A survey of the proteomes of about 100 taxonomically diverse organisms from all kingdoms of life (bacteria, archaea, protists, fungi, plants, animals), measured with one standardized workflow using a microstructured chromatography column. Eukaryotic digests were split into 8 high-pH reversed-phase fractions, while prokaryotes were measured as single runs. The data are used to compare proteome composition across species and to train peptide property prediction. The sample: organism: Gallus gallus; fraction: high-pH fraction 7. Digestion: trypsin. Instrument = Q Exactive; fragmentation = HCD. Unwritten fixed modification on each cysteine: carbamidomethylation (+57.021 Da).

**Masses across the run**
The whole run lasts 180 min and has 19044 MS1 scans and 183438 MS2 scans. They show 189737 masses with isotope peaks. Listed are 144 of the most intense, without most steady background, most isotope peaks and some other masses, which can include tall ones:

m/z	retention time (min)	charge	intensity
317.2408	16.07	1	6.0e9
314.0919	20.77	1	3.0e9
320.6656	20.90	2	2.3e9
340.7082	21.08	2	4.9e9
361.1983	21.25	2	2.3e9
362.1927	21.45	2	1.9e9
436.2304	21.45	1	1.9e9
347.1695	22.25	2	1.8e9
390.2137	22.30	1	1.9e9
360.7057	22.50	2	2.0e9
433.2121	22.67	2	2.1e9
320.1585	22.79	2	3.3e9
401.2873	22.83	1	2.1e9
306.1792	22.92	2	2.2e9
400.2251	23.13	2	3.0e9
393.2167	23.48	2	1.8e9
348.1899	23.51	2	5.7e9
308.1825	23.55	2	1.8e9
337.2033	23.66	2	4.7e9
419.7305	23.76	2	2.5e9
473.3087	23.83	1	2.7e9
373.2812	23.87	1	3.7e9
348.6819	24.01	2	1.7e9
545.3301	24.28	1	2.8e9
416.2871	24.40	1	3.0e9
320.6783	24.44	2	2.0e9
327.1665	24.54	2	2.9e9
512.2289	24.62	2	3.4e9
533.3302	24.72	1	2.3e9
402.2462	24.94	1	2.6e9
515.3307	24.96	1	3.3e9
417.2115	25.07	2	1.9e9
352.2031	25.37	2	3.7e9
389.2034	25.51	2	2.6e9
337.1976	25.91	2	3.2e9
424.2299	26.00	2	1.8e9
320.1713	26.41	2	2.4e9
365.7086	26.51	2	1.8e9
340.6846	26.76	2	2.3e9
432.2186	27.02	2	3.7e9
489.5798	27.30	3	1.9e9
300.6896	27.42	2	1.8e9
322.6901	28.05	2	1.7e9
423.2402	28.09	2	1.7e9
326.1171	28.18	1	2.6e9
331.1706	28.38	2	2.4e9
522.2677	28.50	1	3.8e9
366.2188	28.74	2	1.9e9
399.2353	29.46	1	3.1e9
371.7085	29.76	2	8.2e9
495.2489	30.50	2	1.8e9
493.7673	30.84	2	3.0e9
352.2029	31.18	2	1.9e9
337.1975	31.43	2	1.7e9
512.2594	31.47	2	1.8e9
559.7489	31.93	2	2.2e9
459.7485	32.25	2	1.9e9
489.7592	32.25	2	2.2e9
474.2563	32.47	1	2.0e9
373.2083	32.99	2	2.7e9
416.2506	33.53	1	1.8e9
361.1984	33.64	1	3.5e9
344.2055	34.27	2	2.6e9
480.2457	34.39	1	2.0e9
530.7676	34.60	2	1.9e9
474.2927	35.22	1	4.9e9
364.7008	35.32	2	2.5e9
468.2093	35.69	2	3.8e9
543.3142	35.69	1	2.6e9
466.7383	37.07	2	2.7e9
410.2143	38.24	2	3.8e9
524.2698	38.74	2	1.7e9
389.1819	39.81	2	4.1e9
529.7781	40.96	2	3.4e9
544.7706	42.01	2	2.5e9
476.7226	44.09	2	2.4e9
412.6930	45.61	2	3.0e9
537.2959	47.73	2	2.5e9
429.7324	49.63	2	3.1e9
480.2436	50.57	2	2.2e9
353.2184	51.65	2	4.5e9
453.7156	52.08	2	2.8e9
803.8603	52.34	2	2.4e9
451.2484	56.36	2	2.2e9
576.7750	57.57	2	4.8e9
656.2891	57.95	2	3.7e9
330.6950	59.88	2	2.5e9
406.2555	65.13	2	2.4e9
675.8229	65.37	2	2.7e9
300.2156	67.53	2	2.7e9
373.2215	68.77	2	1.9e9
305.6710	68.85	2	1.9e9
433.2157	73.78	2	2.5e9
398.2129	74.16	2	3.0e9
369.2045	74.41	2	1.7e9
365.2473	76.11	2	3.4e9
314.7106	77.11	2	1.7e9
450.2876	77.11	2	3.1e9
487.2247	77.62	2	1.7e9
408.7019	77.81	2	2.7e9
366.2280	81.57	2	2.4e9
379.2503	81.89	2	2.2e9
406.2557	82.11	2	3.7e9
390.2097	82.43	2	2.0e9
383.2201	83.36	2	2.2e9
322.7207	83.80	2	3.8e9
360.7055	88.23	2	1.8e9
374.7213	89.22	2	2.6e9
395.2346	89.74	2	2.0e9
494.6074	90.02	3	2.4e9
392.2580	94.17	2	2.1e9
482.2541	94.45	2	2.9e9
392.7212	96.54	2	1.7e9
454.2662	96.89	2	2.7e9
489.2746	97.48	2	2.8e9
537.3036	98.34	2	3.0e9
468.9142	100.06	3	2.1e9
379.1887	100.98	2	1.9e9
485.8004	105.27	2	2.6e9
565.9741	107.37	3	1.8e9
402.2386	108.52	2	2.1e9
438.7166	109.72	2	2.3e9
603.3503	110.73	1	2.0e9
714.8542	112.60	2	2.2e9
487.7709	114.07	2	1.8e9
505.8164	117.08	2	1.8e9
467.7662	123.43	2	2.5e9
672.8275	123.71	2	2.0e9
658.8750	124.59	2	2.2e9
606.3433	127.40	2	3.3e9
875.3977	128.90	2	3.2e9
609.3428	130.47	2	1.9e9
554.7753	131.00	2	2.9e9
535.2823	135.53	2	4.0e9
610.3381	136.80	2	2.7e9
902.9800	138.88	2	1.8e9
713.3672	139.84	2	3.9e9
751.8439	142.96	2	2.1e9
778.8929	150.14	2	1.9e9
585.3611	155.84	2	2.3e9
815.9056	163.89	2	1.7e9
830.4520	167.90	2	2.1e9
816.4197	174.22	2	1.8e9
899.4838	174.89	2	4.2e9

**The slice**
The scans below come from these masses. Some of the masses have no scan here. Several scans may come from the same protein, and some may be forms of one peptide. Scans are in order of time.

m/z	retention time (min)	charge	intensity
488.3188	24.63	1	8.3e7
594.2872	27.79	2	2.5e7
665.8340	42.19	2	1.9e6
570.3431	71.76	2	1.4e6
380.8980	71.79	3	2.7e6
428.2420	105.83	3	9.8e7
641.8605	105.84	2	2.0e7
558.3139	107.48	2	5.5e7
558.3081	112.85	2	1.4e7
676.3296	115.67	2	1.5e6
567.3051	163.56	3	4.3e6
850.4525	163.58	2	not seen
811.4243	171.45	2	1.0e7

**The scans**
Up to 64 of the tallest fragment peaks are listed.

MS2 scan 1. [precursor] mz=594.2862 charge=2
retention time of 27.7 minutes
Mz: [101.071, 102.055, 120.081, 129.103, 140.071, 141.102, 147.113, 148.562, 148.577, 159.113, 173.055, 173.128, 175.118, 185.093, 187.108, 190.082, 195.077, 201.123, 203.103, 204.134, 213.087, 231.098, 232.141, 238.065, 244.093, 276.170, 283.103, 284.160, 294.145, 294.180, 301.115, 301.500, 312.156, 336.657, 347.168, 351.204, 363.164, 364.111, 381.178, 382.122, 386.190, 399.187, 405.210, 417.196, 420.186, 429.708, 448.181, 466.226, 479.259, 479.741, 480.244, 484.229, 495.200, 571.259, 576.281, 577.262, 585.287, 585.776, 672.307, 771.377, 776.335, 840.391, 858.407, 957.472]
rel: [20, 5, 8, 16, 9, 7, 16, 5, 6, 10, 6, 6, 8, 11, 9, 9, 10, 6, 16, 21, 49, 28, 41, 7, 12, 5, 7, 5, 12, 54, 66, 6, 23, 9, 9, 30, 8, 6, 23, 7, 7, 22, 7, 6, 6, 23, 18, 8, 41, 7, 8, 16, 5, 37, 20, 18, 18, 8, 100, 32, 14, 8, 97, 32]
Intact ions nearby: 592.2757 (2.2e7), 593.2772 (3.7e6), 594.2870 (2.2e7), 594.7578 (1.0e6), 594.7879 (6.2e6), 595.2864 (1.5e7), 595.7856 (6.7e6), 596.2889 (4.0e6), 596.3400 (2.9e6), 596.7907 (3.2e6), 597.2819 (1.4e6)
Call: ETVSVTSHDGR (0.99)
Source protein: 5-cytosine rRNA methyltransferase NSUN4 (NSUN4, A0A8V0ZTI0)
Labelled peaks: 102.055: a1, 159.113: internal VS-CO, 173.055: internal DG, 173.128: internal TV-CO, 175.118: y1, 187.108: internal VS, 201.123: internal TV, 203.103: a2, 213.087: b2-H2O, 231.098: b2, 232.141: y2, 312.156: b3-H2O, 336.657: y6++, 347.168: y3, 386.190: y7++, 399.187: b4-H2O, 417.196: b4, 429.708: y8++, 484.229: y4, 571.259: y5, 585.287: prec-H2O++, 585.776: prec-NH3++, 672.307: y6, 771.377: y7, 840.391: y8-H2O, 858.407: y8, 957.472: y9

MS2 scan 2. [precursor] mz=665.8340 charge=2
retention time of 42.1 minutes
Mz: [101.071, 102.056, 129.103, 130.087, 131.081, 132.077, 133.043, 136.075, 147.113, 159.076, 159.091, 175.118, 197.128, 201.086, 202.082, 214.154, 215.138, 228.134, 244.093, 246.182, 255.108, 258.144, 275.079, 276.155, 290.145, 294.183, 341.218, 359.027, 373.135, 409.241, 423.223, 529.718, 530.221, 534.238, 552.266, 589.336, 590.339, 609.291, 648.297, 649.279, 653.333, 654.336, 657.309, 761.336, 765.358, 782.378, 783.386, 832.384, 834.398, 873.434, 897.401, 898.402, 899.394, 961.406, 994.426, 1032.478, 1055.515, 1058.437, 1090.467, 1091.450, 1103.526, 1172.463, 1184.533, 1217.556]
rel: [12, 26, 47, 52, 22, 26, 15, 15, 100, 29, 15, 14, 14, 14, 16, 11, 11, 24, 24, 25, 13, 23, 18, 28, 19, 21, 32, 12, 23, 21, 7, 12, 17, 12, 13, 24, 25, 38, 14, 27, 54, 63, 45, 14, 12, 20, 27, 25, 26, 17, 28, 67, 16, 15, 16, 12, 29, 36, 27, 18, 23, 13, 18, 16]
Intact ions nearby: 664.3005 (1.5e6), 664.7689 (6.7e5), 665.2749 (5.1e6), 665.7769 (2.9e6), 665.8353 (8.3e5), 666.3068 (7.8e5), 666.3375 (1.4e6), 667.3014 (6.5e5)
Call: INANIRDEEEK (0.90)
Source protein: Anaphase-promoting complex subunit 2 (ANAPC2, A0A8V1ADL6)
Labelled peaks: 102.056: E immonium, 129.103: y1-H2O, 130.087: y1-NH3, 147.113: y1, 228.134: b2, 258.144: y2-H2O, 276.155: y2, 530.221: internal RDEE, 534.238: y4, 552.266: y9++, 609.291: y10++, 649.279: y5, 657.309: prec-NH3++, 1032.478: y8, 1055.515: b9, 1103.526: y9, 1184.533: b10, 1217.556: y10

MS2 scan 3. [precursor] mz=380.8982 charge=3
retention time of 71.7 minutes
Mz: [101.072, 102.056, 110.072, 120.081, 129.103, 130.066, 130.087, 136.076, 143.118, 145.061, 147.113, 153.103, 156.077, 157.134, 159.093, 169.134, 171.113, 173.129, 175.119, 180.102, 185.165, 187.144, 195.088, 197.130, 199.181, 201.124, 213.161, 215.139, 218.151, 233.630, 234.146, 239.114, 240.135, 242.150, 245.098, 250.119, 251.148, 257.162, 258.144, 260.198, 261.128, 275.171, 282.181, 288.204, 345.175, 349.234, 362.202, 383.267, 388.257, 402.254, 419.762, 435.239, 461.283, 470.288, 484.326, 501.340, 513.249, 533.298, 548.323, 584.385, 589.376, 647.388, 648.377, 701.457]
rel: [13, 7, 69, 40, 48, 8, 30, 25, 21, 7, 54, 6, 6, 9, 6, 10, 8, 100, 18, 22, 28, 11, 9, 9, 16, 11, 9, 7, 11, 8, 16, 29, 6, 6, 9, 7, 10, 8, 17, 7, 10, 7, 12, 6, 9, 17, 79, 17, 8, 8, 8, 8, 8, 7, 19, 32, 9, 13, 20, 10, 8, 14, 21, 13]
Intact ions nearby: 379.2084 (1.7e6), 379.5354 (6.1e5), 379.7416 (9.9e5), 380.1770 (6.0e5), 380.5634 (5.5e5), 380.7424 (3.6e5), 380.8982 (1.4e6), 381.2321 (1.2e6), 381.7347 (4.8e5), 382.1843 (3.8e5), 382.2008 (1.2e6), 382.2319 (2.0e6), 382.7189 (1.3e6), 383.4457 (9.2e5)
Call: SLTHTVLLQK picked at isotope +1 (0.99)
Source protein: F-box and leucine rich repeat protein 18 (FBXL18, A0A8V0ZPF9)
Labelled peaks: 101.072: Q immonium, 110.072: H immonium, 129.103: y1-H2O, 130.087: y1-NH3, 147.113: y1, 173.129: a2, 201.124: b2, 257.162: y2-H2O, 258.144: y2-NH3, 275.171: y2, 388.257: y3, 419.762: y7++, 461.283: y8-H2O++, 470.288: y8++, 501.340: y4, 701.457: y6

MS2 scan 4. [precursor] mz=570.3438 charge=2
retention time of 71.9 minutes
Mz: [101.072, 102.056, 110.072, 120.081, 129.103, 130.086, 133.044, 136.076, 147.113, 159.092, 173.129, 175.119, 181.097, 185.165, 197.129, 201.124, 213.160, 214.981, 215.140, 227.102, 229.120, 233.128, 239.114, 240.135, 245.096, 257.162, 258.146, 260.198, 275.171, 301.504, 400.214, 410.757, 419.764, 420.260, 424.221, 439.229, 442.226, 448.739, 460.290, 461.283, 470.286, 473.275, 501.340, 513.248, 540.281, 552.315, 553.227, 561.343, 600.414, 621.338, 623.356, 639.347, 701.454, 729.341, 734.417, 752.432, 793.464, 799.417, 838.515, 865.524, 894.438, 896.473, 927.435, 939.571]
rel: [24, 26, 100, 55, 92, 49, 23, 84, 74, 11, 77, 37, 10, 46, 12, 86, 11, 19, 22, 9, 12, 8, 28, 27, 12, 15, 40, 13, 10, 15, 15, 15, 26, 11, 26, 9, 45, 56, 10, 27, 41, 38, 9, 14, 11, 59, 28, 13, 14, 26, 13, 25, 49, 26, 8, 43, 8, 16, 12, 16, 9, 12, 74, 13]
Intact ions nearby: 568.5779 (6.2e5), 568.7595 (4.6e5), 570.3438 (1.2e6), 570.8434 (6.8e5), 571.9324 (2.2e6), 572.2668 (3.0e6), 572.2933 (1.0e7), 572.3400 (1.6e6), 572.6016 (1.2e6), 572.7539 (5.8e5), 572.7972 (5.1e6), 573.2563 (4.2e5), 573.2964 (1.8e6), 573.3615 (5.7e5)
Call: SLTHTVLLQK (0.99)
Source protein: F-box and leucine rich repeat protein 18 (FBXL18, A0A8V0ZPF9)
Labelled peaks: 101.072: Q immonium, 110.072: H immonium, 129.103: y1-H2O, 130.086: y1-NH3, 147.113: y1, 173.129: a2, 185.165: internal VL-CO, 197.129: internal LT-H2O, 201.124: b2, 213.160: internal VL, 215.140: internal LT, 239.114: internal TH, 257.162: y2-H2O, 258.146: y2-NH3, 275.171: y2, 410.757: y7-H2O++, 419.764: y7++, 439.229: b4, 461.283: y8-H2O++, 470.286: y8++, 501.340: y4, 540.281: b5, 561.343: prec-H2O++, 600.414: y5, 621.338: b6-H2O, 639.347: b6, 701.454: y6, 734.417: b7-H2O, 752.432: b7, 838.515: y7, 865.524: b8, 939.571: y8

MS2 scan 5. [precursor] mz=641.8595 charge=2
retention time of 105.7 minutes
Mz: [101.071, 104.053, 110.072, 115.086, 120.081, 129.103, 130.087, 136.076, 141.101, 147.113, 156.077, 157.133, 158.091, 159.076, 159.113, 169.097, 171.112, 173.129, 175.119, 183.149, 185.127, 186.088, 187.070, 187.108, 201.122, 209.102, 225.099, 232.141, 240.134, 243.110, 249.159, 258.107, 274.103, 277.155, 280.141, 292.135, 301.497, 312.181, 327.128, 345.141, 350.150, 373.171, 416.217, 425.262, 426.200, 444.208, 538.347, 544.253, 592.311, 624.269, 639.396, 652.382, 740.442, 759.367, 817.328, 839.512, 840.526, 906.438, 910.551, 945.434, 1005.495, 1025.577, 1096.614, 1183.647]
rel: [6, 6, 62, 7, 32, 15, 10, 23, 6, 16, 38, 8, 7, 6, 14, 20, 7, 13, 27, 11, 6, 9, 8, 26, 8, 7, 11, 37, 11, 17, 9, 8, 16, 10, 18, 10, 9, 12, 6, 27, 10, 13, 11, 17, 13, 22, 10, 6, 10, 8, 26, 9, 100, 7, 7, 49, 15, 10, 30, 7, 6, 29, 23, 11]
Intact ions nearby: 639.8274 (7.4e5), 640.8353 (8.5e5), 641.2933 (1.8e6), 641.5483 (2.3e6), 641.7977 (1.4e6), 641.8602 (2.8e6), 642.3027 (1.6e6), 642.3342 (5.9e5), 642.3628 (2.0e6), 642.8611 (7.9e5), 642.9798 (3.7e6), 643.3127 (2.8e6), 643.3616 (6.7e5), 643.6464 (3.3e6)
Call: VSADAVTTILHR (0.99)
Source protein: Anaphase-promoting complex subunit 2 (ANAPC2, A0A8V1ADL6)
Labelled peaks: 110.072: H immonium, 158.091: y1-NH3, 159.076: internal SA, 159.113: a2, 169.097: b2-H2O, 171.112: internal AV, 173.129: internal VT-CO, 175.119: y1, 187.070: internal AD, 187.108: b2, 201.122: internal VT, 240.134: b3-H2O, 258.107: internal ADA, 274.103: internal SAD, 312.181: y2, 345.141: internal SADA, 373.171: b4, 416.217: a5, 425.262: y3, 426.200: b5-H2O, 444.208: b5, 538.347: y4, 639.396: y5, 740.442: y6, 839.512: y7, 910.551: y8, 1025.577: y9, 1096.614: y10, 1183.647: y11

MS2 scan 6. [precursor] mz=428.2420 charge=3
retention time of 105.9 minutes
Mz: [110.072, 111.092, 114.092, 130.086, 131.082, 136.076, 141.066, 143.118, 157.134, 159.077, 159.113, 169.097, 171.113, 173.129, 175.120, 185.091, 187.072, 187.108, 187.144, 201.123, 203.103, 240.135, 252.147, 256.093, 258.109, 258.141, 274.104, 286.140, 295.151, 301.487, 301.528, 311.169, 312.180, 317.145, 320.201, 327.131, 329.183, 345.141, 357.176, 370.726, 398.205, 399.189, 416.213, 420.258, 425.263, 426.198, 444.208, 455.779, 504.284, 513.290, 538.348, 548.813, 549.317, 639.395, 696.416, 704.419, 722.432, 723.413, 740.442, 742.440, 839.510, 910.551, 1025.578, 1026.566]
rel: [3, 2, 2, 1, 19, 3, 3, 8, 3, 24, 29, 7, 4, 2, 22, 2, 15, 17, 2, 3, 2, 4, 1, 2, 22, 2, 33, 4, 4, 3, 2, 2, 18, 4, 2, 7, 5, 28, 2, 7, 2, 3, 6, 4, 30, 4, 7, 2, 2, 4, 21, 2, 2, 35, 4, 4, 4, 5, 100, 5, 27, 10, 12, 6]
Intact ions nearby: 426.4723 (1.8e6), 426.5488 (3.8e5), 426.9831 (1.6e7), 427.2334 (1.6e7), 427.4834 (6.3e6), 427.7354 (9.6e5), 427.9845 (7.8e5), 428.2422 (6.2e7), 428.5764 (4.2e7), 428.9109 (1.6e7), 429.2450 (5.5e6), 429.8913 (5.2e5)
The same neutral mass as scan 5, in a different charge state and at about the same time. Shared peaks include that scan's y2, y3, y4, y5, y6, y7, y8 and y9.
Call: VSADAVTTILHR (0.99)
Source protein: Anaphase-promoting complex subunit 2 (ANAPC2, A0A8V1ADL6)
Labelled peaks: 110.072: H immonium, 131.082: internal SA-CO, 141.066: internal SA-H2O, 143.118: internal AV-CO, 159.077: internal SA, 159.113: a2, 169.097: b2-H2O, 171.113: internal AV, 173.129: internal VT-CO, 175.120: y1, 185.091: internal TT-H2O, 187.072: internal AD, 187.108: b2, 201.123: internal VT, 203.103: internal TT, 240.135: b3-H2O, 256.093: internal SAD-H2O, 258.109: internal ADA, 258.141: b3, 274.104: internal SAD, 286.140: internal DAV, 295.151: y2-NH3, 312.180: y2, 320.201: y5++, 345.141: internal SADA, 357.176: internal ADAV, 370.726: y6++, 416.213: a5, 420.258: y7++, 425.263: y3, 426.198: b5-H2O, 444.208: b5, 455.779: y8++, 504.284: y9-H2O++, 513.290: y9++, 538.348: y4, 548.813: y10++, 549.317: y10++ isotope, 639.395: y5, 722.432: y6-H2O, 723.413: y6-NH3, 740.442: y6, 839.510: y7, 910.551: y8, 1025.578: y9

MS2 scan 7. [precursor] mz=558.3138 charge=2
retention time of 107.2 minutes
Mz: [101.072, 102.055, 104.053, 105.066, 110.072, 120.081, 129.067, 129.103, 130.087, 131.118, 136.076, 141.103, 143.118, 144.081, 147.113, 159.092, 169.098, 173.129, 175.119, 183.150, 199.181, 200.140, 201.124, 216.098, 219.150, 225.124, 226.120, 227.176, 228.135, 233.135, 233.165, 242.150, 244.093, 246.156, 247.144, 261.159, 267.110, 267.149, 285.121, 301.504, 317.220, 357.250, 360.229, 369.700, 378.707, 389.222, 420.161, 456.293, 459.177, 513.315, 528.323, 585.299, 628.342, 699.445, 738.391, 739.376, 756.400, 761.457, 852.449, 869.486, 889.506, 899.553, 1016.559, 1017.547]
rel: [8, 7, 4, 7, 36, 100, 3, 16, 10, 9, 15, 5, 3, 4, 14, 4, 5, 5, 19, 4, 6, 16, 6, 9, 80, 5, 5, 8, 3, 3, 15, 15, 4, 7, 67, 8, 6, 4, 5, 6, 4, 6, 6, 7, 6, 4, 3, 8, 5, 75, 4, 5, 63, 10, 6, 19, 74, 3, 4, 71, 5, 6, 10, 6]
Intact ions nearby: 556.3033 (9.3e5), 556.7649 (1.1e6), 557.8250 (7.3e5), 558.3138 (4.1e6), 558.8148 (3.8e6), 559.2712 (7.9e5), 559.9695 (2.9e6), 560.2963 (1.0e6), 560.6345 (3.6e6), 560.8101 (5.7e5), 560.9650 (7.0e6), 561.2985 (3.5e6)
Call: VFLQDGPLAR (0.99)
Source protein: Anaphase-promoting complex subunit 2 (ANAPC2, A0A8V1ADL6)
Labelled peaks: 101.072: Q immonium, 120.081: F immonium, 175.119: y1, 216.098: internal QD-CO, 219.150: a2, 233.165: internal FL-CO, 242.150: internal LQ, 244.093: internal QD, 246.156: y2, 247.144: b2, 261.159: internal FL, 360.229: b3, 369.700: y7-H2O++, 378.707: y7++, 389.222: internal FLQ, 456.293: y4, 513.315: y5, 585.299: b5-H2O, 628.342: y6, 738.391: y7-H2O, 739.376: b7-H2O, 756.400: y7, 869.486: y8, 1016.559: y9

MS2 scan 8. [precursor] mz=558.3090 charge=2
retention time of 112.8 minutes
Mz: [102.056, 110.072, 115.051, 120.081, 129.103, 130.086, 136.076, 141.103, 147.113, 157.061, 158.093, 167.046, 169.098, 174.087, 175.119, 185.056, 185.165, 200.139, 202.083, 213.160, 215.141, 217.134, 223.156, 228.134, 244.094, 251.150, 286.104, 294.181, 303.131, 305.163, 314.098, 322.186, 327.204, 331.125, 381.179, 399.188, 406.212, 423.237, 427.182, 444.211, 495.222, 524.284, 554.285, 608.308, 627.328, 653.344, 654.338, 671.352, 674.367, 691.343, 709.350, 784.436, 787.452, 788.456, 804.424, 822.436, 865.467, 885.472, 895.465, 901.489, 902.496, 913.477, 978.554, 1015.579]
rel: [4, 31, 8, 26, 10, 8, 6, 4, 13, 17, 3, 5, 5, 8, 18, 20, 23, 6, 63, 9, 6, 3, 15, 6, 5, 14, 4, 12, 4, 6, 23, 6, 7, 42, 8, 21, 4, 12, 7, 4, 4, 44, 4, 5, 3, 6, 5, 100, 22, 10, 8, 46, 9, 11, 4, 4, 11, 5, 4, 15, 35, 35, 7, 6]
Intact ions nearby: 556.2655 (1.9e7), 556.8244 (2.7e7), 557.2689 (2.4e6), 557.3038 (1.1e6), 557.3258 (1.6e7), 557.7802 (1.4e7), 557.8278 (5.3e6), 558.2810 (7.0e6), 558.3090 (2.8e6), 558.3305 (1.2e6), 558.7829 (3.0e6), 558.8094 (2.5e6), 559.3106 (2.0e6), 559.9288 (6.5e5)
Call: HLDEITLFK (0.99)
Source protein: F-box and leucine rich repeat protein 18 (FBXL18, A0A8V0ZPF9)
Labelled peaks: 102.056: E immonium, 110.072: H immonium, 120.081: F immonium, 129.103: y1-H2O, 130.086: y1-NH3, 147.113: y1, 223.156: a2, 251.150: b2, 294.181: y2, 495.222: b4, 608.308: b5, 691.343: b6-H2O, 709.350: b6, 804.424: b7-H2O, 822.436: b7, 865.467: y7, 978.554: y8

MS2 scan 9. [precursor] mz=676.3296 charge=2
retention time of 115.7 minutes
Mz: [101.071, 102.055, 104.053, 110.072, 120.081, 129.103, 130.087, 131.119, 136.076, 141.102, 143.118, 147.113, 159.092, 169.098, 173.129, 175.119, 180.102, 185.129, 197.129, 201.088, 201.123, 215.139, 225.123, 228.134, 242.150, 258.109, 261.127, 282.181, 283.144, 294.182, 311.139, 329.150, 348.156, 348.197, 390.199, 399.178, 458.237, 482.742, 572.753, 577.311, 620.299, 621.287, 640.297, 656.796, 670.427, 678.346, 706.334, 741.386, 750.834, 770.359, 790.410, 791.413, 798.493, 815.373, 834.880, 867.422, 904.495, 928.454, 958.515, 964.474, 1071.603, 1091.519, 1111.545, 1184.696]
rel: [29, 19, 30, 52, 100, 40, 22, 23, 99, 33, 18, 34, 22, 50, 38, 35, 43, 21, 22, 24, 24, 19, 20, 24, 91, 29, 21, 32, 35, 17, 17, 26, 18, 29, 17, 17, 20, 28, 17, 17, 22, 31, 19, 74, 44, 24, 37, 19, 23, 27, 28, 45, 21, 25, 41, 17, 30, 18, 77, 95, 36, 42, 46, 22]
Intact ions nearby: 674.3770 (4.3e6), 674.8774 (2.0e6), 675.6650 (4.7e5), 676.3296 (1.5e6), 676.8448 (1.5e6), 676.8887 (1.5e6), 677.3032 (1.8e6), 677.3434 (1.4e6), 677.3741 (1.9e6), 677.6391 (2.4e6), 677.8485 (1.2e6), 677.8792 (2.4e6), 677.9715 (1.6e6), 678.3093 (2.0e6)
Call: none found

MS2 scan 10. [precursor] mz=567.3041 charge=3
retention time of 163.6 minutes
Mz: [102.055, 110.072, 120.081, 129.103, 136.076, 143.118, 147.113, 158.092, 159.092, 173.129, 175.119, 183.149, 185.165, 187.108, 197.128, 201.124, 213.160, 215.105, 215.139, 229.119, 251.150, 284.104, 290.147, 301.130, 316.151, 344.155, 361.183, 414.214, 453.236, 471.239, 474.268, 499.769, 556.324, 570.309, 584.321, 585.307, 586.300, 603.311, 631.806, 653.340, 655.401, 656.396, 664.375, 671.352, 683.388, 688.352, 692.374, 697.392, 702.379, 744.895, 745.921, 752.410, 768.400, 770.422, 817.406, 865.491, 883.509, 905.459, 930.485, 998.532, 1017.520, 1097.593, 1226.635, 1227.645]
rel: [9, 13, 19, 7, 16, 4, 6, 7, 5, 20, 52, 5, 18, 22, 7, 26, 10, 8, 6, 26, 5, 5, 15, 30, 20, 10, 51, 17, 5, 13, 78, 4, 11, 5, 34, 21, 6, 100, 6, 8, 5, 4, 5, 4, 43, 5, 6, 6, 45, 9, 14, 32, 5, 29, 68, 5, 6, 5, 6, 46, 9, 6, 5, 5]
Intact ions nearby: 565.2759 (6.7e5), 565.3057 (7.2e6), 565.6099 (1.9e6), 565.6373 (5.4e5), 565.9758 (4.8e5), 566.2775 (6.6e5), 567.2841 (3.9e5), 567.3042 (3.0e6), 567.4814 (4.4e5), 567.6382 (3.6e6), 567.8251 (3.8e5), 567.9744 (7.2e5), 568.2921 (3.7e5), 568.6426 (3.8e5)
Call: YHLGLVSLDVELADR (0.99)
Source protein: Anaphase-promoting complex subunit 2 (ANAPC2, A0A8V1ADL6)
Labelled peaks: 102.055: E immonium, 110.072: H immonium, 136.076: Y immonium, 158.092: y1-NH3, 173.129: internal SL-CO, 175.119: y1, 185.165: internal LV-CO, 187.108: internal VS, 201.124: internal SL, 213.160: internal LV, 215.105: internal DV, 229.119: internal LD, 251.150: internal HL, 290.147: y2, 301.130: b2, 316.151: internal SLD, 344.155: y3-NH3, 361.183: y3, 414.214: b3, 471.239: b4, 474.268: y4, 499.769: b9++, 556.324: a5, 584.321: b5, 603.311: y5, 683.388: b6, 702.379: y6, 752.410: b7-H2O, 770.422: b7, 817.406: y7, 865.491: b8-H2O, 883.509: b8, 930.485: y8, 998.532: b9, 1017.520: y9, 1097.593: b10, 1226.635: b11, 1227.645: b11 isotope

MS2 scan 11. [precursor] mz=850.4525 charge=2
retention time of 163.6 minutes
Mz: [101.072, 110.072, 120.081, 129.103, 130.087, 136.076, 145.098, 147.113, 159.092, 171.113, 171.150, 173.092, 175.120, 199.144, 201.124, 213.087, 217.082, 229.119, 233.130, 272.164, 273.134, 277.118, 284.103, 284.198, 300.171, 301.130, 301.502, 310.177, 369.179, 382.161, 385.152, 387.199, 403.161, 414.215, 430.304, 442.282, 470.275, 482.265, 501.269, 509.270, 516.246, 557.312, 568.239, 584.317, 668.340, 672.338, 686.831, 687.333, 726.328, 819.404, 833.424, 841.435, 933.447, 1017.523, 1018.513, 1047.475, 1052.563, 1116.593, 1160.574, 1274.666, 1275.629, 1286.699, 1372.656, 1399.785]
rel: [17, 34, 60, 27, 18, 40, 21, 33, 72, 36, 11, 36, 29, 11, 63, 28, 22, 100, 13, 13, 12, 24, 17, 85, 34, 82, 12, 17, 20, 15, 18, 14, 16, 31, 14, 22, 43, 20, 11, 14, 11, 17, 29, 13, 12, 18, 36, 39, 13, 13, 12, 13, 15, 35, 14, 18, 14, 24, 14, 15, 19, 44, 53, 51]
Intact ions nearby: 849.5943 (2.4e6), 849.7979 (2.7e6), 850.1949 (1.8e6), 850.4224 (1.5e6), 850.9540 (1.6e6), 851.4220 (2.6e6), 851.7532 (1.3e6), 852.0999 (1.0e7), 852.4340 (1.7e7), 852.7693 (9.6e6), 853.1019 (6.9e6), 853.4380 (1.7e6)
The same neutral mass as scan 10, at another charge and at about the same time. Recurring here: that scan's b2, b3, b5, y1 and y9.
Call: YHLGLVSLDVELADR (0.90)
Source protein: Anaphase-promoting complex subunit 2 (ANAPC2, A0A8V1ADL6)
Labelled peaks: 110.072: H immonium, 136.076: Y immonium, 175.120: y1, 273.134: a2, 284.198: internal LGL, 301.130: b2, 414.215: b3, 509.270: y9++, 584.317: b5, 1017.523: y9, 1116.593: y10, 1286.699: y12, 1399.785: y13

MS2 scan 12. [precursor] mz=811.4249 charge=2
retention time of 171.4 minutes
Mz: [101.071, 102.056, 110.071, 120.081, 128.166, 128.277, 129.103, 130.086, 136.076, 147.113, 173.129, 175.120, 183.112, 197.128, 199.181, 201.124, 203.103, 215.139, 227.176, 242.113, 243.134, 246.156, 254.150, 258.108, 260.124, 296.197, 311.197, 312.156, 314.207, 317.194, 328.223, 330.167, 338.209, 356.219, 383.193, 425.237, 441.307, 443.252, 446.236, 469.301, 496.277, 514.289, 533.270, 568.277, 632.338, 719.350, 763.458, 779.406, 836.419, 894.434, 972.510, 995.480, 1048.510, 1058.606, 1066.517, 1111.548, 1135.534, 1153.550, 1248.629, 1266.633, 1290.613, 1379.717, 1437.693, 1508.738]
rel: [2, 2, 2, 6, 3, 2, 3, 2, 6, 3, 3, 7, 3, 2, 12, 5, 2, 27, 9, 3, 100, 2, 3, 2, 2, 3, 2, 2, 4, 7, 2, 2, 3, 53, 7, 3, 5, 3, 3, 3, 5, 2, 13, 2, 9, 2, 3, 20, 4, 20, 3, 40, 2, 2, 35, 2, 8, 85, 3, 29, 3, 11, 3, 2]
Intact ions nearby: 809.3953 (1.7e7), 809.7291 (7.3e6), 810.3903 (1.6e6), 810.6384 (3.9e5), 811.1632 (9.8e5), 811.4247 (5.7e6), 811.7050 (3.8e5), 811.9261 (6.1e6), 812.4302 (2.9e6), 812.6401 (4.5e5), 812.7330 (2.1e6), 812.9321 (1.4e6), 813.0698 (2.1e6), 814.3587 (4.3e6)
Call: LELLSATDFVSEAAR (0.99)
Source protein: 5-cytosine rRNA methyltransferase NSUN4 (NSUN4, A0A8V0ZTI0)
Labelled peaks: 102.056: E immonium, 120.081: F immonium, 173.129: internal LS-CO, 175.120: y1, 183.112: internal LS-H2O, 199.181: internal LL-CO, 201.124: internal LS, 215.139: a2, 227.176: internal LL, 242.113: internal SAT-H2O, 243.134: b2, 246.156: y2, 260.124: internal SAT, 296.197: internal LLS-H2O, 314.207: internal LLS, 317.194: y3, 328.223: a3, 338.209: b3-H2O, 356.219: b3, 441.307: a4, 443.252: internal ELLS, 446.236: y4, 469.301: b4, 533.270: y5, 568.277: y11-H2O++, 632.338: y6, 779.406: y7, 894.434: y8, 972.510: b9-H2O, 995.480: y9, 1048.510: y10-H2O, 1066.517: y10, 1135.534: y11-H2O, 1153.550: y11, 1248.629: y12-H2O, 1266.633: y12, 1379.717: y13

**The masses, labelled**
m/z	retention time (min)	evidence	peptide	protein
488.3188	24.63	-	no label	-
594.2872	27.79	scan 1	ETVSVTSHDGR	NSUN4
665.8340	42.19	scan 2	INANIRDEEEK	ANAPC2
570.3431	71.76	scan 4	SLTHTVLLQK	FBXL18
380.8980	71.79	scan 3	SLTHTVLLQK picked at isotope +1	FBXL18
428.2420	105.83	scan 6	VSADAVTTILHR	ANAPC2
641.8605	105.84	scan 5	VSADAVTTILHR	ANAPC2
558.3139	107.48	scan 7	VFLQDGPLAR	ANAPC2
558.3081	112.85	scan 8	HLDEITLFK	FBXL18
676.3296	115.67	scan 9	no label	-
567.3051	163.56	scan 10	YHLGLVSLDVELADR	ANAPC2
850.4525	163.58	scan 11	YHLGLVSLDVELADR	ANAPC2
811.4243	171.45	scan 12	LELLSATDFVSEAAR	NSUN4

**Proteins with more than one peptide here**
- Scans 1 and 12: 2 peptides of 5-cytosine rRNA methyltransferase NSUN4 (NSUN4, A0A8V0ZTI0). These scans cover residues 92-106 and 250-260 of its 404 residues.
- Scans 2, 5, 6, 7, 10 and 11: 4 peptides of Anaphase-promoting complex subunit 2 (ANAPC2, A0A8V1ADL6). These scans cover residues 327-338, 374-383, 641-651 and 710-724 of its 893 residues.
- Scans 3, 4 and 8: 2 peptides of F-box and leucine rich repeat protein 18 (FBXL18, A0A8V0ZPF9). These scans cover residues 124-133 and 754-762 of its 774 residues.